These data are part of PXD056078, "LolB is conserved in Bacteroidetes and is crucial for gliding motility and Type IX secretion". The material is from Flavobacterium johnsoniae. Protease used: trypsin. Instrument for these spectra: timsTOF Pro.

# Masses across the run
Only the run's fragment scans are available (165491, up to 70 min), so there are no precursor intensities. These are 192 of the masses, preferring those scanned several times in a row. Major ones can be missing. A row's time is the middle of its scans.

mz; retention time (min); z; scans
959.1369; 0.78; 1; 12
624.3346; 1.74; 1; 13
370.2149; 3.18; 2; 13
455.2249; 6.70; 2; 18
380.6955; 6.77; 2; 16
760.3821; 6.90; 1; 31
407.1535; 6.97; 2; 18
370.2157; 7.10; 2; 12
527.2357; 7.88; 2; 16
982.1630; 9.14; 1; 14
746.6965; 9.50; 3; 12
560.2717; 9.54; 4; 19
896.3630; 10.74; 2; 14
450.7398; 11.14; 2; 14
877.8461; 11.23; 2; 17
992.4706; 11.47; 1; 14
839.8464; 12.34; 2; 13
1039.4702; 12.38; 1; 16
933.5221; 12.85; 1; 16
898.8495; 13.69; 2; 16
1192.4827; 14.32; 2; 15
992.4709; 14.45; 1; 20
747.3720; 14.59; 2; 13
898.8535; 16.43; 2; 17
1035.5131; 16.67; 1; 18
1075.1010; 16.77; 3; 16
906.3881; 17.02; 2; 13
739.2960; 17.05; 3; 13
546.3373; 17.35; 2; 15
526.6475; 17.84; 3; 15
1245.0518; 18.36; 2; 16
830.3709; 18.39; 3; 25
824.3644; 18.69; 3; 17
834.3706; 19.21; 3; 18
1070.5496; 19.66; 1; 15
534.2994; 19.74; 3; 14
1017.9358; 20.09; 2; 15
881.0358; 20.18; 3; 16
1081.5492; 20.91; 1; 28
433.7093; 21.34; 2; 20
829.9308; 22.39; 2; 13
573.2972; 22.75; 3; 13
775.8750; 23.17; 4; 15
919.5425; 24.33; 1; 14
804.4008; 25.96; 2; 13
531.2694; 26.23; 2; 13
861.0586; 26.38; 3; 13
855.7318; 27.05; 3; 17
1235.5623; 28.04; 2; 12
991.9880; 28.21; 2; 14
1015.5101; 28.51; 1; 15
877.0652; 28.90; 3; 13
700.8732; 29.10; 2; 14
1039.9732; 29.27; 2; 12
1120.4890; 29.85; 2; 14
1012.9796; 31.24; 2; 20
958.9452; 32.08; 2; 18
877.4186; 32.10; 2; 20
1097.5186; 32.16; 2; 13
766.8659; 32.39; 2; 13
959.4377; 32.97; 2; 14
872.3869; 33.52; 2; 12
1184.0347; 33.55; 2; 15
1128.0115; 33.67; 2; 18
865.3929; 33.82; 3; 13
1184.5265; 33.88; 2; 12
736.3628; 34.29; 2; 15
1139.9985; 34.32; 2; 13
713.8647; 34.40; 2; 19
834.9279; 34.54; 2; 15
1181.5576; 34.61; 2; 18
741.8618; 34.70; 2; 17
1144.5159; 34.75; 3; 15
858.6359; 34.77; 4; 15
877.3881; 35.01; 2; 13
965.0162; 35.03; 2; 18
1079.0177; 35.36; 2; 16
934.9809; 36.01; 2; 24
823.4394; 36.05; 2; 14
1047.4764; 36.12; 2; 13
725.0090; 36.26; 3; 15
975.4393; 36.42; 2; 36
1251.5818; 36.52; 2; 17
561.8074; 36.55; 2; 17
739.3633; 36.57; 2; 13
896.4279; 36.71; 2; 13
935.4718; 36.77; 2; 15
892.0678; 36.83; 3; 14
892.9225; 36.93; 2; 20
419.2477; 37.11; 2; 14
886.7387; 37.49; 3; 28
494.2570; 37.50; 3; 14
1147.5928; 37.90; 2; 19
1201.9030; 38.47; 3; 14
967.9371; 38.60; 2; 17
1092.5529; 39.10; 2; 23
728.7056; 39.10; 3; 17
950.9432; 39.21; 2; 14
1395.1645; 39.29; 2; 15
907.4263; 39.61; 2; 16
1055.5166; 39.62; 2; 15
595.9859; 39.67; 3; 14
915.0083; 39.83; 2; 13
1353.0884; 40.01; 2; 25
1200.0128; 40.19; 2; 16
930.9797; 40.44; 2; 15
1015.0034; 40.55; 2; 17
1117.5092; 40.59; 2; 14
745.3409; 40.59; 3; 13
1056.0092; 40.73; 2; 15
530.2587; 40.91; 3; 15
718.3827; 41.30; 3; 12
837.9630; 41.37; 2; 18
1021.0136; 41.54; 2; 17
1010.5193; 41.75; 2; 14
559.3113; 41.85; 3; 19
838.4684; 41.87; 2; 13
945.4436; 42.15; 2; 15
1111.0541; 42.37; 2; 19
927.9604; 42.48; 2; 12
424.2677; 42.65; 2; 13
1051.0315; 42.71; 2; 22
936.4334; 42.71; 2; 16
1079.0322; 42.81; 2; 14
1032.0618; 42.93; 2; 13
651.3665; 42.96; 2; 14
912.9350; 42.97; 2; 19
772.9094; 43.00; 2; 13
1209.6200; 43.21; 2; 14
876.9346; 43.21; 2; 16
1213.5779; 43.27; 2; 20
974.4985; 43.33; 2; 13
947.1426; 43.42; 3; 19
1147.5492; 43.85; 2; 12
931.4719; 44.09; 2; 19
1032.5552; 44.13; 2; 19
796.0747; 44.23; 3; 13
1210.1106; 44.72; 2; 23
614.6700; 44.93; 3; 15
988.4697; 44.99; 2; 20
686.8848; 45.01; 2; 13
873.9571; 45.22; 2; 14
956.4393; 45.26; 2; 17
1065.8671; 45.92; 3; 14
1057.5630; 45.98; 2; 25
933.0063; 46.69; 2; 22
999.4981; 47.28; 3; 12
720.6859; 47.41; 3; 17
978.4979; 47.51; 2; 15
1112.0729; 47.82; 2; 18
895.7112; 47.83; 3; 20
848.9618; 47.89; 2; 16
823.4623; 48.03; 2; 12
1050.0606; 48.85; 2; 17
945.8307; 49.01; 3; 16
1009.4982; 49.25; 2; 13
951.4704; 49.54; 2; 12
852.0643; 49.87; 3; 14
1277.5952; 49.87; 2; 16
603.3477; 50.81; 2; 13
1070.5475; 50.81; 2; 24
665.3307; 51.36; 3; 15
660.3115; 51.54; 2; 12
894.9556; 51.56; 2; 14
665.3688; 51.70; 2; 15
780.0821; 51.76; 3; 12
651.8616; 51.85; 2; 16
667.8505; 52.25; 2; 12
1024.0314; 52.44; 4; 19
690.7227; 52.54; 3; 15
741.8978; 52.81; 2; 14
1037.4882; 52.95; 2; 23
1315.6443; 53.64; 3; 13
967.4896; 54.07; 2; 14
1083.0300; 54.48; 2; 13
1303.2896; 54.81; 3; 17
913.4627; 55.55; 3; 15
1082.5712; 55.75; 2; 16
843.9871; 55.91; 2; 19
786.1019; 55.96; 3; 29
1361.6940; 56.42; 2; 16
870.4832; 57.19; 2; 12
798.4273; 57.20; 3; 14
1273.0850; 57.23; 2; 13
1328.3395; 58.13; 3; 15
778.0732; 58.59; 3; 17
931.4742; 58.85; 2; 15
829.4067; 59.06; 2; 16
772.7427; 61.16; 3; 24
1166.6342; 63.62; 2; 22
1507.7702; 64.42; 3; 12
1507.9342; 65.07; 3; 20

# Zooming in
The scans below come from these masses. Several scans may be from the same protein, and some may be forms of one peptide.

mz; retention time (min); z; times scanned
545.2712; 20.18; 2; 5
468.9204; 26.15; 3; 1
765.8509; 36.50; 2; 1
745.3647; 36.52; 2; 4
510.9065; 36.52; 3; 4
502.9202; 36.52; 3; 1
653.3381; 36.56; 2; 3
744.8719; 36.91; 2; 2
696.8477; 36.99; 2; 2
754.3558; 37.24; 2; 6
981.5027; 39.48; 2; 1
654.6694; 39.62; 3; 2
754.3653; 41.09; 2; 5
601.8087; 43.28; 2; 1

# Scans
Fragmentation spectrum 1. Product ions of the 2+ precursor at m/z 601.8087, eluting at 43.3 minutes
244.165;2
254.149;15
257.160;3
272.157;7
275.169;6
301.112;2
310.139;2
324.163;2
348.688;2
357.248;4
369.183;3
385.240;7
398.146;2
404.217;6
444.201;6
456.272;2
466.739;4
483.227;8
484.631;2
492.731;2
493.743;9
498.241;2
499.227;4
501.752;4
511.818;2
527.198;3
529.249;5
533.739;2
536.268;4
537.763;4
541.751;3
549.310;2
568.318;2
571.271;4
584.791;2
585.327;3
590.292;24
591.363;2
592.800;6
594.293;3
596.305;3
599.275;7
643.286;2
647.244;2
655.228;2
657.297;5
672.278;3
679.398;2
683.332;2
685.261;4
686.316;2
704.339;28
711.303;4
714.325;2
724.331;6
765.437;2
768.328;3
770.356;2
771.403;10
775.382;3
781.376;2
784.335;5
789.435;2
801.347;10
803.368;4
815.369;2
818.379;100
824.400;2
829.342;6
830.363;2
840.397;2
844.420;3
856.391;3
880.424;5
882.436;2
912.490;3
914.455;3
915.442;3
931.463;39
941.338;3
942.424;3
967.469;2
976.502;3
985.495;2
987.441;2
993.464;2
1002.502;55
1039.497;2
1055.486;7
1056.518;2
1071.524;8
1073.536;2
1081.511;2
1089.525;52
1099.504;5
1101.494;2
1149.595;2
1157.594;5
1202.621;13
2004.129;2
What each peak is:
y2 +QK	275.169
y3 +E	404.217
y4 +W	590.292
y5 +N	704.339
y6 +N	818.379
y7 +I	931.463
y8 +A	1002.502
y8++	501.752
y9 +S	1089.525
b3 +LSA	272.157
b4 +I	385.240
b9	1056.518
y2-H2O	257.160
y5-H2O	686.316
y6-NH3	801.347
y9-H2O	1071.524
y9-H2O++	536.268
b3-H2O	254.149
b6-NH3	596.305
b9-NH3	1039.497
a3	244.165
a4	357.248
parent-H2O++	592.800
parent	1202.621
Putative peptide: LSAINNWEQK
Confidence: 0.99
Source protein: Large ribosomal subunit protein uL22 (rplV, A5FMZ5)

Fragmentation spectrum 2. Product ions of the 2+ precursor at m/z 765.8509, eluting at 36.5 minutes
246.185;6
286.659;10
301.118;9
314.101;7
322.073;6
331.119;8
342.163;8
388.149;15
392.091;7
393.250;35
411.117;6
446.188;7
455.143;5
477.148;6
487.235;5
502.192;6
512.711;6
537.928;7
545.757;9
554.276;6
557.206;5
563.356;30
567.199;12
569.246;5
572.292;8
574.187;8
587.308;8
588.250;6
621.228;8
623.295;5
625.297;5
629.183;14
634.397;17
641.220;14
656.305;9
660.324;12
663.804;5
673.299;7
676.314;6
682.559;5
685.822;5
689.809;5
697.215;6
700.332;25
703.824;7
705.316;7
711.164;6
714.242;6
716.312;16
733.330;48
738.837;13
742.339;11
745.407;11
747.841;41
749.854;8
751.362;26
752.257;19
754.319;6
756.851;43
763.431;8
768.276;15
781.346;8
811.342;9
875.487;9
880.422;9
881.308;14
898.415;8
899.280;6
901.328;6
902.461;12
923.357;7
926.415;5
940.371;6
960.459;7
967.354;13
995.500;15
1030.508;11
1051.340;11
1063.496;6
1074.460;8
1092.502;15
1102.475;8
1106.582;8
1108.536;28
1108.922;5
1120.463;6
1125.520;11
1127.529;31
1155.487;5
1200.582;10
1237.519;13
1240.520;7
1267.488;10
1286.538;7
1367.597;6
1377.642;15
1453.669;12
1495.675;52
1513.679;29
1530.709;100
What each peak is:
y2 +VK	246.185
y3 +F	393.250
y5 +GL	563.356
y6 +A	634.397
y7 +E	763.431
y10++ +NLE(+23.96)	572.292
y11 +G	1200.582
b3 +NSE	331.119
b4 +G	388.149
b5 +N	502.192
b7 +LE(+23.96)	768.276
y8-H2O	898.415
y12-H2O++	656.305
y13-NH3++	700.332
b3-NH3	314.101
b11-H2O	1120.463
parent-H2O++	756.851
parent	1530.709
Putative peptide: NSEGNLEEAGLFVK with an aluminium ion in place of three protons (+23.958 Da) (unlocalised)
Confidence: 0.90
Source protein: Large ribosomal subunit protein uL22 (rplV, A5FMZ5)

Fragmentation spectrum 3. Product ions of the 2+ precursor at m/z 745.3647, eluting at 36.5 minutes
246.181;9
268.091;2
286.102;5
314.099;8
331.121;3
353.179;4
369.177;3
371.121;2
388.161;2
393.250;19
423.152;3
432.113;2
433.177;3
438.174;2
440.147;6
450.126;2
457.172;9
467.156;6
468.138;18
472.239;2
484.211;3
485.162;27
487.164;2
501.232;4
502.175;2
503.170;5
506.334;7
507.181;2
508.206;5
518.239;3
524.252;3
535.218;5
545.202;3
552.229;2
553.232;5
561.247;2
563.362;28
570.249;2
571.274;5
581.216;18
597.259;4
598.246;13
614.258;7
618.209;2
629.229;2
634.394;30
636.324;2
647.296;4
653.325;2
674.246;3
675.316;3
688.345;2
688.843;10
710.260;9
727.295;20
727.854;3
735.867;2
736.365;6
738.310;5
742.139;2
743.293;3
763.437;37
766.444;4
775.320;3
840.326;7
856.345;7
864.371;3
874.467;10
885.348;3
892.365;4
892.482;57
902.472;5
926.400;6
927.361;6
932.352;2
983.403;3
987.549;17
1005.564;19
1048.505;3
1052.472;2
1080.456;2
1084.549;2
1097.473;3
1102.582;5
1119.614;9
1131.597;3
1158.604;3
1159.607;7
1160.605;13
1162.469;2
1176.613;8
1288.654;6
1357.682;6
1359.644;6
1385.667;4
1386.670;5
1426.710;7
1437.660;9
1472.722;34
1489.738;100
What each peak is: none made
Putative peptide: no reliable match

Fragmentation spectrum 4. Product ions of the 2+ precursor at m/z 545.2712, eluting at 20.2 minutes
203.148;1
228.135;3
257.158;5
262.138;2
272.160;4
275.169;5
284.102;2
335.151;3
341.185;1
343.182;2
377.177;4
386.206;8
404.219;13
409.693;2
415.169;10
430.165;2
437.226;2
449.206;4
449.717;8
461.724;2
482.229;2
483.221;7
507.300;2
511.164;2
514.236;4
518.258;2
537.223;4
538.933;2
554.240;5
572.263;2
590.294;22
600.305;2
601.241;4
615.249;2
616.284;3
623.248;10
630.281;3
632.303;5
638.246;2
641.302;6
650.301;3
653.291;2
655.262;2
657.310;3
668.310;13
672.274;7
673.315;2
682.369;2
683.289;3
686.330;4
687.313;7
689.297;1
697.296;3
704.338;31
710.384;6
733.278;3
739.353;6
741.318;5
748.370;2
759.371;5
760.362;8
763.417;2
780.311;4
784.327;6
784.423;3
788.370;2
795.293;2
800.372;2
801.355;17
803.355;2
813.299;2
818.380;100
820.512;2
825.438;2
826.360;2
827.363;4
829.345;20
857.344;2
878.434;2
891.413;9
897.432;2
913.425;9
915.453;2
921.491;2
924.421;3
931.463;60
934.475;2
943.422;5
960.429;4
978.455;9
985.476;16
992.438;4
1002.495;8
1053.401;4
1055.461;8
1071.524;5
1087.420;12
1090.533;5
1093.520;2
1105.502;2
Against scan 1, the neutral mass is about 113.08 Da lighter. The peaks in common include scan 1's y2, y3, y4, y5, y6, y7 and y8. Shifted by that mass: that scan's b4 to 272.160 (b3 here), b9 to 943.422 (b8 here).
What each peak is:
y2 +QK	275.169
y3 +E	404.219
y4 +W	590.294
y5 +N	704.338
y6 +N	818.380
y6++	409.693
y7 +I	931.463
y8 +A	1002.495
b3 +SAI	272.160
b4 +N	386.206
b6 +NW	686.330
b8 +EQ	943.422
y5-NH3	687.313
y6-H2O	800.372
y6-NH3	801.355
y8-NH3	985.476
b5-H2O	482.229
b5-NH3	483.221
b6-H2O	668.310
internal IN	228.135
Putative peptide: SAINNWEQK
Confidence: 0.99
Source protein: Large ribosomal subunit protein uL22 (rplV, A5FMZ5)

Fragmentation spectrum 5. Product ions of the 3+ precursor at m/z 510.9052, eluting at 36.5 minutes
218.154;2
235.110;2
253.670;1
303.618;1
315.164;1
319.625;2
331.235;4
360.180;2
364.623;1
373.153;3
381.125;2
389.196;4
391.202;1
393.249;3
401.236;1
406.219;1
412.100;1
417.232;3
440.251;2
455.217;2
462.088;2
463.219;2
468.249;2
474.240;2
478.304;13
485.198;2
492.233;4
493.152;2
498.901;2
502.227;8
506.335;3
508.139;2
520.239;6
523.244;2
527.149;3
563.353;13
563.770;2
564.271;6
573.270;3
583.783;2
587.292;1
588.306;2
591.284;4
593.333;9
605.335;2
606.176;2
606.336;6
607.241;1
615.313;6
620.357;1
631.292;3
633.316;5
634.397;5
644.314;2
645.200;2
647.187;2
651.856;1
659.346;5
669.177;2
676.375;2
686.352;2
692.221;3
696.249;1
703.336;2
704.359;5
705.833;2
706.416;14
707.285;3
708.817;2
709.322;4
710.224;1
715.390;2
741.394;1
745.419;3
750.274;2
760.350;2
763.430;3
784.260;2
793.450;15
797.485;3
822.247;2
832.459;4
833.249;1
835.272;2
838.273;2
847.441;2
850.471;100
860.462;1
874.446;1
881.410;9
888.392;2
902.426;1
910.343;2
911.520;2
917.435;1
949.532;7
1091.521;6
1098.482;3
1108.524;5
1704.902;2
What each peak is:
y3 +FVK	393.249
y4 +L	506.335
y4++	253.670
y5 +G	563.353
y6 +A	634.397
y7 +E	763.430
b4	412.100
y7-H2O	745.419
b5-H2O	508.139
b7-H2O	750.274
Putative peptide: NSEGNLEEAGLFVK plus an aluminium ion in place of three protons (+23.958 Da), site not determined
Confidence: 0.40
Source protein: Large ribosomal subunit protein uL22 (rplV, A5FMZ5), if the peptide is right

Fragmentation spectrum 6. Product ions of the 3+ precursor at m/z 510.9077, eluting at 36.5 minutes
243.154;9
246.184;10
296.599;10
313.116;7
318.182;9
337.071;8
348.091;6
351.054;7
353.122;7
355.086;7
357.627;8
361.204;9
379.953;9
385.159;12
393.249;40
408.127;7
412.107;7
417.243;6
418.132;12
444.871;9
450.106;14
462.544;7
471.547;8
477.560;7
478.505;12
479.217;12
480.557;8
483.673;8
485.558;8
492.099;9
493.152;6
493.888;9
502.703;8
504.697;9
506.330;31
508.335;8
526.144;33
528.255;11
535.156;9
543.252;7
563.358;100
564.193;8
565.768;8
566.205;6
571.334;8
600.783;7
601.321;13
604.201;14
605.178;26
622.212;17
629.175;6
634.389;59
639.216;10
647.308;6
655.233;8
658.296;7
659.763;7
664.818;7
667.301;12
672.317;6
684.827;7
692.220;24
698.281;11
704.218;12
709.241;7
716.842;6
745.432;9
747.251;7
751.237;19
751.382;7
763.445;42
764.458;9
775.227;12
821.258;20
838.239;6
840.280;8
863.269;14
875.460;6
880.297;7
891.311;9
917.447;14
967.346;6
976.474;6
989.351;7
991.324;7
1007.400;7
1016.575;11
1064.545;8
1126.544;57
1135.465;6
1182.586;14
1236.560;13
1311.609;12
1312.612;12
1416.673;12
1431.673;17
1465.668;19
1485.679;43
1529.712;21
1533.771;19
The same neutral mass as scan 2, in a different charge state and at about the same time. A modification may sit on another residue here, which would move the fragments between the two sites. The peaks in common include that scan's y2, y3, y5, y6 and y7.
What each peak is:
y2 +VK	246.184
y3 +F	393.249
y4 +L	506.330
y5 +G	563.358
y6 +A	634.389
y7 +E	763.445
y13	1416.673
b3 +NSE(+23.96)	355.086
b4 +G	412.107
b5 +N	526.144
y7-H2O	745.432
y8-NH3	875.460
y12-H2O	1311.609
y12-NH3	1312.612
b3-H2O	337.071
b6-NH3	622.212
b7-NH3	751.237
b8-NH3	880.297
internal GLF	318.182
Putative peptide: NSEGNLEEAGLFVK, carrying an aluminium ion in place of three protons (+23.958 Da) at an undetermined site
Confidence: 0.90
Source protein: Large ribosomal subunit protein uL22 (rplV, A5FMZ5)

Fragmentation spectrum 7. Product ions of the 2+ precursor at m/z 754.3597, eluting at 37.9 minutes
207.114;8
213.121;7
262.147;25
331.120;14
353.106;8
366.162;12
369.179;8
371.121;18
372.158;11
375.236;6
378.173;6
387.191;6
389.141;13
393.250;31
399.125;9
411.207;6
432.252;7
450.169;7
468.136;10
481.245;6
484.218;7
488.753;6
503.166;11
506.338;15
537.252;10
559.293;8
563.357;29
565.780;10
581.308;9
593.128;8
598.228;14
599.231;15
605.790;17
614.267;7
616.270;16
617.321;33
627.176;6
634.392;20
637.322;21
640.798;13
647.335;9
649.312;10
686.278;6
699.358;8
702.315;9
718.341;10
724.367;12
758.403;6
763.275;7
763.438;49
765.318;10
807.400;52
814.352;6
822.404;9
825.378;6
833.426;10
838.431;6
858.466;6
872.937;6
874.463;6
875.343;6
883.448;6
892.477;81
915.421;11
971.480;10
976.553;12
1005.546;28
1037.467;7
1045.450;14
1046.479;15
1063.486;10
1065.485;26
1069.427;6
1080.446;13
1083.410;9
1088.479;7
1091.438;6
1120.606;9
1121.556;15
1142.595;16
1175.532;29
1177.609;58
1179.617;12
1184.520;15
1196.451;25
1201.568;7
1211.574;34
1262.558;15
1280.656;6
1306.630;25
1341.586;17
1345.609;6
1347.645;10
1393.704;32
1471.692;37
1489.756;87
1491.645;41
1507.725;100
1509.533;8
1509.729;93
Compared with scan 2, the neutral mass is about 22.98 Da lighter. The peaks in common include scan 2's b3, y3, y5, y6 and y7. Moved by the same mass: that scan's y11 to 1177.609.
What each peak is:
y3 +FVK	393.250
y4 +L	506.338
y5 +G	563.357
y6 +A	634.392
y7 +E	763.438
y8 +E	892.477
y9 +L	1005.546
y10 +N(+0.98)	1120.606
y11 +G	1177.609
y12 +E	1306.630
y13 +S	1393.704
b3 +NSE	331.120
b5 +GN(+0.98)	503.166
b12	1262.558
y3-H2O	375.236
y8-H2O	874.463
b4-NH3	371.121
b6-NH3	599.231
parent	1507.725
Putative peptide: NSEGN(+0.98)LEEAGLFVK
Confidence: 0.90
Source protein: Large ribosomal subunit protein uL22 (rplV, A5FMZ5)

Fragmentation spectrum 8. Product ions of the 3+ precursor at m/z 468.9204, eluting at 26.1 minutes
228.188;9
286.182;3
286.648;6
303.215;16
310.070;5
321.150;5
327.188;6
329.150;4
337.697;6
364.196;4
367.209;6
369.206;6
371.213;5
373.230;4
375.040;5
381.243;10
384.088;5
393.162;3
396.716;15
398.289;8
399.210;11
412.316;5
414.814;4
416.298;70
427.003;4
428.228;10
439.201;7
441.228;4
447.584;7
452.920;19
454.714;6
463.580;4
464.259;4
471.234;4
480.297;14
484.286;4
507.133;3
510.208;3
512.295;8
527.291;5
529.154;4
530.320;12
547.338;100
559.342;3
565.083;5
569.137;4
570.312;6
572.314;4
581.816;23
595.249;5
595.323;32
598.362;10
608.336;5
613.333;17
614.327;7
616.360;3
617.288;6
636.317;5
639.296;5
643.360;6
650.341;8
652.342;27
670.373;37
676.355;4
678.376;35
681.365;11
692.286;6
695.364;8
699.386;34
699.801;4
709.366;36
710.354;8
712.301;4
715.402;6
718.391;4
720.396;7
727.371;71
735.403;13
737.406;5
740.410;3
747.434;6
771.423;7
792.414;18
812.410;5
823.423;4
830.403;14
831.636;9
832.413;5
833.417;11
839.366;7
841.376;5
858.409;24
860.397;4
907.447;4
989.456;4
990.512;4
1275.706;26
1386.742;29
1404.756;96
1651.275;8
What each peak is:
y2 +KR	303.215
y3 +L	416.298
y4 +M	547.338
y5 +M	678.376
y6 +G	735.403
y7 +G	792.414
y7++	396.716
y8 +D	907.447
y10++ +RV	581.816
y11 +I	1275.706
b5	613.333
b7 +GG	727.371
b7++	364.196
b8 +M	858.409
b9 +M	989.456
y2-NH3	286.182
y3-H2O	398.289
y4-NH3	530.320
b4-H2O	480.297
b5-H2O	595.323
b6-H2O	652.342
b7-H2O	709.366
b7-NH3	710.354
b8-NH3	841.376
parent	1404.756
internal MLK	373.230
internal RVDG	428.228
internal IRVD	484.286
Putative peptide: EIRVDGGMMLKR
Confidence: 0.99
Source protein: Large ribosomal subunit protein uL22 (rplV, A5FMZ5)

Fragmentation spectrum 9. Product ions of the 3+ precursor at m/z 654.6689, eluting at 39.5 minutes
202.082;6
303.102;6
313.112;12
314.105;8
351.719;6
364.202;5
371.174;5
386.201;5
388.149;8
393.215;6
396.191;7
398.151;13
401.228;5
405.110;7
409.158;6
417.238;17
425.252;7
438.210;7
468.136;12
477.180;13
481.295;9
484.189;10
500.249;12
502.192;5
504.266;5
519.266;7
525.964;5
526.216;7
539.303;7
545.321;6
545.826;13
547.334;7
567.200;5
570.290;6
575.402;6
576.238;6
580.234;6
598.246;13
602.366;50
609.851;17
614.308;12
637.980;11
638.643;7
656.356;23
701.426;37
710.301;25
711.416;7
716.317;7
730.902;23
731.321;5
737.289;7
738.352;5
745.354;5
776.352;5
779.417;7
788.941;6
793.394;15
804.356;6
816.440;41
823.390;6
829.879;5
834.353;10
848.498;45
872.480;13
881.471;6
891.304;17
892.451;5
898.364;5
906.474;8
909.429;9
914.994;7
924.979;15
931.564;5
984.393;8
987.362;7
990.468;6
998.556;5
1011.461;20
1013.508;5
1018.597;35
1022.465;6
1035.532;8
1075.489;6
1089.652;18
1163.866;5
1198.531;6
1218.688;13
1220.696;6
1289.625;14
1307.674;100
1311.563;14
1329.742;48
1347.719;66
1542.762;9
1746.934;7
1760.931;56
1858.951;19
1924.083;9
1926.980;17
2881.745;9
What each peak is:
y3 +EIR	417.238
y4 +K(+57.02)	602.366
y5 +V	701.426
y6 +F	848.498
y7++ +L	481.295
y8 +G	1018.597
y9 +A	1089.652
y9++	545.321
y10 +E	1218.688
y10++	609.851
y11 +E	1347.719
y12++ +L	730.902
y14++ +GN	816.440
y15 +E	1760.931
b2 +NS	202.082
b4 +EG	388.149
b5 +N	502.192
y11-H2O	1329.742
y13-NH3++	779.417
b3-H2O	313.112
b6-NH3	598.246
b10-NH3	984.393
Putative peptide: NSEGNLEEAGLFVK(+57.02)EIR
Confidence: 0.90
Source protein: Large ribosomal subunit protein uL22 (rplV, A5FMZ5)

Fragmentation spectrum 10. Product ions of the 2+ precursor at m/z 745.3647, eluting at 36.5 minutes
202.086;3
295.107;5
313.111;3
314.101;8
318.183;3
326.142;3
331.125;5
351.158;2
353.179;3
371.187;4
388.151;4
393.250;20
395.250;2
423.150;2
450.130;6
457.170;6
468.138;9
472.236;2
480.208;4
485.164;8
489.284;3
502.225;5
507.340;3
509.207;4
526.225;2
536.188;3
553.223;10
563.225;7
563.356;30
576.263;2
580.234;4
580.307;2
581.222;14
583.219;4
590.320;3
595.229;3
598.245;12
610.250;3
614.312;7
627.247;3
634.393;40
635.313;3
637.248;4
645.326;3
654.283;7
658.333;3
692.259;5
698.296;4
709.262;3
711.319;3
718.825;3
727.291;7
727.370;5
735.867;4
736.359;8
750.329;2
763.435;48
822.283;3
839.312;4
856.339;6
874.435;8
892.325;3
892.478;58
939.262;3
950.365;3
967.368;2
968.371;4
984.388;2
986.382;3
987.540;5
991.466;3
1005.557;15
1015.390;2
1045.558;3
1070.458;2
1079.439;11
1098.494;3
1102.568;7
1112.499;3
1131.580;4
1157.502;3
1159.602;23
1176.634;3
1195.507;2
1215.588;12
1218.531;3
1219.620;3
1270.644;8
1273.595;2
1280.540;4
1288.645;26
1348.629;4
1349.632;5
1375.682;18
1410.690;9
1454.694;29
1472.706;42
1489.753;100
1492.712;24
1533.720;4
Compared with scan 7, the neutral mass is about 17.99 Da lighter. The peaks in common include that scan's b3, y3, y5, y6, y7, y8 and y9. Shifted by that mass: that scan's b5 to 485.164, y11 to 1159.602, y12 to 1288.645.
What each peak is:
y3 +FVK	393.250
y5 +GL	563.356
y6 +A	634.393
y7 +E	763.435
y8 +E	892.478
y9 +L	1005.557
y11 +GN(-17.03)	1159.602
y11++	580.307
y12 +E	1288.645
y13 +S	1375.682
b3 +NSE	331.125
b4 +G	388.151
b5 +N(-17.03)	485.164
b6 +L	598.245
b7 +E	727.291
b8 +E	856.339
b10 +AG	984.388
y12-H2O	1270.644
b3-H2O	313.111
b3-NH3	314.101
b5-NH3	468.138
b6-H2O	580.234
b6-NH3	581.222
b8-NH3	839.312
b10-NH3	967.368
a5	457.170
parent-H2O++	736.359
internal GLF	318.183
Putative peptide: NSEGN(-17.03)LEEAGLFVK
Confidence: 0.90
Source protein: Large ribosomal subunit protein uL22 (rplV, A5FMZ5)

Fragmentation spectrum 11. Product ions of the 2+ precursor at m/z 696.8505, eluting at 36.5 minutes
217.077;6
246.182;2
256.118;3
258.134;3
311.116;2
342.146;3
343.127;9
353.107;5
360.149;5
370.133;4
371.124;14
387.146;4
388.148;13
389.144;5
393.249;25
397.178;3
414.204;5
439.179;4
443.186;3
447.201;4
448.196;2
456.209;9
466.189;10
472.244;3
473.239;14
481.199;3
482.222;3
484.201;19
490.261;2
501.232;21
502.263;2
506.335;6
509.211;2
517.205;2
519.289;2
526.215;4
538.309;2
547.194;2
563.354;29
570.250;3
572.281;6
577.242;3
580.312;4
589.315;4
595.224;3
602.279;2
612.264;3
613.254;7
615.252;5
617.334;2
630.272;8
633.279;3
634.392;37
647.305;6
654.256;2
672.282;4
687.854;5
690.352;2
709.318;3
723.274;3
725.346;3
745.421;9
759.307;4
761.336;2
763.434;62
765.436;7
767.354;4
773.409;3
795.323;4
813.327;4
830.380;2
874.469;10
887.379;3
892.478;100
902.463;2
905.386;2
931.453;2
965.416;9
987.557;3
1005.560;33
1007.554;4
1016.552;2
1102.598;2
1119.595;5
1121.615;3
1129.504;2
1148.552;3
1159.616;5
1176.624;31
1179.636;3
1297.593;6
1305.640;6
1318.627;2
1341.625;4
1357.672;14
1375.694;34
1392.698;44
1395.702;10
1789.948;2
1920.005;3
Compared with scan 10, this peptide measures about 97.03 Da lighter. Shared peaks include that scan's y3, y5, y6, y7, y8 and y9. Shifted by that mass: scan 10's b7 to 630.272 (b6 here), b8 to 759.307 (b7 here), b10 to 887.379 (b9 here).
What each peak is:
y2 +VK	246.182
y3 +F	393.249
y4 +L	506.335
y5 +G	563.354
y6 +A	634.392
y7 +E	763.434
y8 +E	892.478
y9 +L	1005.560
y10 +N	1119.595
y11 +G	1176.624
b4	388.148
b5 +L	501.232
b6 +E	630.272
b7 +E	759.307
b9 +AG	887.379
y7-H2O	745.421
y8-H2O	874.469
y9-H2O	987.557
b4-H2O	370.133
b4-NH3	371.124
b5-NH3	484.201
b6-H2O	612.264
b8-NH3	813.327
b11-H2O	1129.504
a4	360.149
a6	602.279
parent-H2O++	687.854
parent	1392.698
Putative peptide: SEGNLEEAGLFVK
Confidence: 0.99
Source protein: Large ribosomal subunit protein uL22 (rplV, A5FMZ5)

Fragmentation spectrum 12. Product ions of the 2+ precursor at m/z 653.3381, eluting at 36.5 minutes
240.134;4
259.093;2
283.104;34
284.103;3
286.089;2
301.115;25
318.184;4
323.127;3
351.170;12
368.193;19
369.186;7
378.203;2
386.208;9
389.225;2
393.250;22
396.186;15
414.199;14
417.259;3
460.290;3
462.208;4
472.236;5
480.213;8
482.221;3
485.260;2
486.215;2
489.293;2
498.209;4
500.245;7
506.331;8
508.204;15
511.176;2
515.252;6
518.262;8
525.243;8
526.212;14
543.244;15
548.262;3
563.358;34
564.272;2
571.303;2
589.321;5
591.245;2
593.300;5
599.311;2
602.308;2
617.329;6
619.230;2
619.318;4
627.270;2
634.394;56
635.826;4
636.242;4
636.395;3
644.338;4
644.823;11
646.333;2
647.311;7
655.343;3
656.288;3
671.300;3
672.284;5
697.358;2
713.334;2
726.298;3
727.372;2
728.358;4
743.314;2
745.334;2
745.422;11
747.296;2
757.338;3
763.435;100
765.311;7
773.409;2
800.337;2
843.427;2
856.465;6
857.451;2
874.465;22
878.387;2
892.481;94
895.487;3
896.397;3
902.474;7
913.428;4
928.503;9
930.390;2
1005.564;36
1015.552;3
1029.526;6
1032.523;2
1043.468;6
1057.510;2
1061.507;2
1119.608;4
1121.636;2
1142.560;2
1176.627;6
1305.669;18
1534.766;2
Against scan 11, this peptide measures about 87.02 Da lighter. Shared peaks include that scan's y4, y5, y6, y7, y8, y9, y10 and y11. Shifted by that mass: scan 11's b4 to 301.115 (b3 here), b5 to 414.199 (b4 here), b6 to 543.244 (b5 here), b7 to 672.284 (b6 here), b9 to 800.337 (b8 here).
What each peak is:
y3 +FVK	393.250
y4 +L	506.331
y5 +G	563.358
y6 +A	634.394
y7 +E	763.435
y8 +E	892.481
y9 +L	1005.564
y10 +N	1119.608
y11 +G	1176.627
b3 +EGN	301.115
b4 +L	414.199
b5 +E	543.244
b6 +E	672.284
b8 +AG	800.337
b9 +L	913.428
y7-H2O	745.422
y8-H2O	874.465
b3-H2O	283.104
b4-H2O	396.186
b5-NH3	526.212
b7-NH3	726.298
b9-NH3	896.397
b10-NH3	1043.468
parent-H2O++	644.338
parent-NH3++	644.823
parent	1305.669
internal EE	259.093
internal GLF	318.184
Putative peptide: EGNLEEAGLFVK
Confidence: 0.99
Source protein: Large ribosomal subunit protein uL22 (rplV, A5FMZ5)

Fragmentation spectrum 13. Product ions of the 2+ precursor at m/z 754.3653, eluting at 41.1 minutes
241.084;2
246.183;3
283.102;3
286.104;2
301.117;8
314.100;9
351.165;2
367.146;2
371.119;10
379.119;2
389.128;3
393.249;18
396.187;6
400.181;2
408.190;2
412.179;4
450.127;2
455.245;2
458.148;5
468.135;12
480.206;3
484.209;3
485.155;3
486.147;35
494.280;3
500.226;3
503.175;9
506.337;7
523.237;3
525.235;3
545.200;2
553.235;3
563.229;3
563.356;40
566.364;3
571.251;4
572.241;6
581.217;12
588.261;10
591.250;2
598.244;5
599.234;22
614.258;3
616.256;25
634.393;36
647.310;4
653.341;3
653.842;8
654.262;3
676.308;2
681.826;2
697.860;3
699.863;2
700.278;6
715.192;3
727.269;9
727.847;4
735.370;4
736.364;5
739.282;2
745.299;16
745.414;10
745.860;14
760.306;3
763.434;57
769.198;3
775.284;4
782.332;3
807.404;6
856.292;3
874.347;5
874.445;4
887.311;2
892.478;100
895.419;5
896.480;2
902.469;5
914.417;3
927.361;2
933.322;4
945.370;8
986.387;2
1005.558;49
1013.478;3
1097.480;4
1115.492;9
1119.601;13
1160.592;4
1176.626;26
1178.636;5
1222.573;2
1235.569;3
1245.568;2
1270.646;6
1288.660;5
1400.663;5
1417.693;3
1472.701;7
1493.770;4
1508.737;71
Same precursor as scan 7, but 3 min later. A modification may sit on another residue here, which would move the fragments between the two sites. Recurring here: scan 7's b5, y3, y4, y5, y6, y7, y8 and y9.
What each peak is:
y2 +VK	246.183
y3 +F	393.249
y4 +L	506.337
y5 +G	563.356
y6 +A	634.393
y7 +E	763.434
y8 +E	892.478
y9 +L	1005.558
y10 +N	1119.601
y11 +G	1176.626
y12++ +E	653.341
b4	389.128
b5 +N	503.175
b6 +L	616.256
b7 +E	745.299
b8 +E	874.347
b9 +A	945.370
b11 +GL	1115.492
y7-H2O	745.414
y9-H2O++	494.280
y12-NH3	1288.660
b3-H2O	314.100
b4-H2O	371.119
b5-H2O	485.155
b5-NH3	486.147
b6-H2O	598.244
b6-NH3	599.234
b9-H2O	927.361
b11-H2O	1097.480
a6	588.261
parent-NH3++	745.860
internal EGN-H2O	283.102
internal EGN	301.117
Putative peptide: N(+0.98)SEGNLEEAGLFVK
Confidence: 0.99
Source protein: Large ribosomal subunit protein uL22 (rplV, A5FMZ5)

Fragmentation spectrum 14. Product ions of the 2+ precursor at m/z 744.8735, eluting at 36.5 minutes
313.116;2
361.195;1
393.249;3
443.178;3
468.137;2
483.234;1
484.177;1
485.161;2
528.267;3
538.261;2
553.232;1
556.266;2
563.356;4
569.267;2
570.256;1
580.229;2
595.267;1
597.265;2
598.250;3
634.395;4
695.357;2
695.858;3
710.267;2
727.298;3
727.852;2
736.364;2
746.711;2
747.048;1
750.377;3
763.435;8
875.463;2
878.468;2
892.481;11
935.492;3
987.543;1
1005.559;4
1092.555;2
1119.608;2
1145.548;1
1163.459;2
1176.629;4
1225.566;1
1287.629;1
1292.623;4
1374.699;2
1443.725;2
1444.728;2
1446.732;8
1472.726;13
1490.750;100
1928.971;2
Against scan 10, this peptide measures about 0.98 Da lighter. Shared peaks include that scan's y3, y5, y6, y7, y8 and y9. Shifted by that mass: scan 10's b5 to 484.177, b6 to 597.265, y13 to 1374.699.
What each peak is:
y3 +FVK	393.249
y5 +GL	563.356
y6 +A	634.395
y7 +E	763.435
y8 +E	892.481
y9 +L	1005.559
y10 +N	1119.608
y11 +G	1176.629
y13 +S(-18.01)E	1374.699
b3 +NS(-18.01)E	313.116
b5 +GN	484.177
b6 +L	597.265
y8-NH3	875.463
y9-H2O	987.543
b12-H2O	1225.566
a6	569.267
parent-NH3++	736.364
Putative peptide: NS(-18.01)EGNLEEAGLFVK
Confidence: 0.55
Also possible: NSE(-18.01)GNLEEAGLFVK 0.35
The peaks do not settle the modification site.
Source protein: Large ribosomal subunit protein uL22 (rplV, A5FMZ5)

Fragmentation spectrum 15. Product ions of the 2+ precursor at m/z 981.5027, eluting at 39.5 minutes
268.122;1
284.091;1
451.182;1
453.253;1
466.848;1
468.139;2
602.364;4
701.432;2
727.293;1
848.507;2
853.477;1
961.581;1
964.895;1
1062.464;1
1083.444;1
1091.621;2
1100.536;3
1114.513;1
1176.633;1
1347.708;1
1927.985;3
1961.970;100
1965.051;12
What each peak is:
y4	602.364
y5 +V	701.432
y6 +F	848.507
y7 +L	961.581
y11	1347.708
b11	1114.513
b7-NH3	727.293
Putative peptide: NSEGNLEEAGLFVK(+57.02)EIR
Confidence: 0.35
Source protein: Large ribosomal subunit protein uL22 (rplV, A5FMZ5), if the peptide is right

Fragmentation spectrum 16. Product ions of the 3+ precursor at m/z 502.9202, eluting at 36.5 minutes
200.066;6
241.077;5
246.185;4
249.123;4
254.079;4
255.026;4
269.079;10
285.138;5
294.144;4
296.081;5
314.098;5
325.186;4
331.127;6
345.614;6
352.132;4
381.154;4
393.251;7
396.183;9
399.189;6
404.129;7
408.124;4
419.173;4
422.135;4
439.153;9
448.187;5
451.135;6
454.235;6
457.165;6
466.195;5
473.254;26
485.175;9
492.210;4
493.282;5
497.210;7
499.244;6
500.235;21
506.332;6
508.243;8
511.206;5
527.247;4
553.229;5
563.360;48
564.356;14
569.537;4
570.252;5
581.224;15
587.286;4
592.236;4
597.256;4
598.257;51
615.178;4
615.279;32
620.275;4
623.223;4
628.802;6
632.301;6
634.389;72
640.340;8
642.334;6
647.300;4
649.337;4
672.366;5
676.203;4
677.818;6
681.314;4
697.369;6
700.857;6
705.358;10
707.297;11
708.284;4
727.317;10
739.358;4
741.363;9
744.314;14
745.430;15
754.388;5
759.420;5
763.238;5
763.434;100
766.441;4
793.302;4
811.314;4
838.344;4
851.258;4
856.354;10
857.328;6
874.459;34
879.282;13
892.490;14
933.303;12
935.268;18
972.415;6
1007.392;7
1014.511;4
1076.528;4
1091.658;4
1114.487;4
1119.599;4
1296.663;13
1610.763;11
Compared with scan 7, this peptide measures about 0.97 Da lighter. The peaks in common include that scan's b3, y3, y4, y5, y6, y7 and y8.
What each peak is:
y2 +VK	246.185
y3 +F	393.251
y4 +L	506.332
y5 +G	563.360
y6 +A	634.389
y7 +E	763.434
y8 +E	892.490
y10 +NL	1119.599
b3 +NSE	331.127
b6 +GNL	615.279
b7 +E	744.314
b11	1114.487
y7-H2O	745.430
y8-H2O	874.459
b3-NH3	314.098
b6-H2O	597.256
b6-NH3	598.257
Putative peptide: NSEGNLEEAGLFVK
Confidence: 0.99
Source protein: Large ribosomal subunit protein uL22 (rplV, A5FMZ5)

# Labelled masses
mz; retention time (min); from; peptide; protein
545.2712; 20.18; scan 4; SAINNWEQK; rplV
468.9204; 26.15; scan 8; EIRVDGGMMLKR; rplV
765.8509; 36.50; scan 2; NSEGNLEEAGLFVK + an aluminium ion in place of three protons (+23.958 Da) (site open); rplV
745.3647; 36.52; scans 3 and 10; NSEGN(-17.03)LEEAGLFVK; rplV
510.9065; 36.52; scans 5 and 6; NSEGNLEEAGLFVK with an aluminium ion in place of three protons (+23.958 Da); the site is not settled; rplV
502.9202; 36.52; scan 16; NSEGNLEEAGLFVK; rplV
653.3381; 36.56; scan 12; EGNLEEAGLFVK; rplV
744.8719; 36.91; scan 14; NS(-18.01)EGNLEEAGLFVK (site uncertain); rplV
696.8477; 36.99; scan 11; SEGNLEEAGLFVK; rplV
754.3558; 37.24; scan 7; NSEGN(+0.98)LEEAGLFVK; rplV
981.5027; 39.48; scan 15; NSEGNLEEAGLFVK(+57.02)EIR (only a guess); rplV, if the peptide is right
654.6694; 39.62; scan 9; NSEGNLEEAGLFVK(+57.02)EIR; rplV
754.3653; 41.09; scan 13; N(+0.98)SEGNLEEAGLFVK; rplV
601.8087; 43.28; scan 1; LSAINNWEQK; rplV

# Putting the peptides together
- Scans 1, 2, 4, 6, 7, 8, 9, 10, 11, 12, 13, 14 and 16: 7 peptides of Large ribosomal subunit protein uL22 (rplV, A5FMZ5). These scans cover residues 69-104 of its 137 residues. Scans 5 and 15 may belong here too.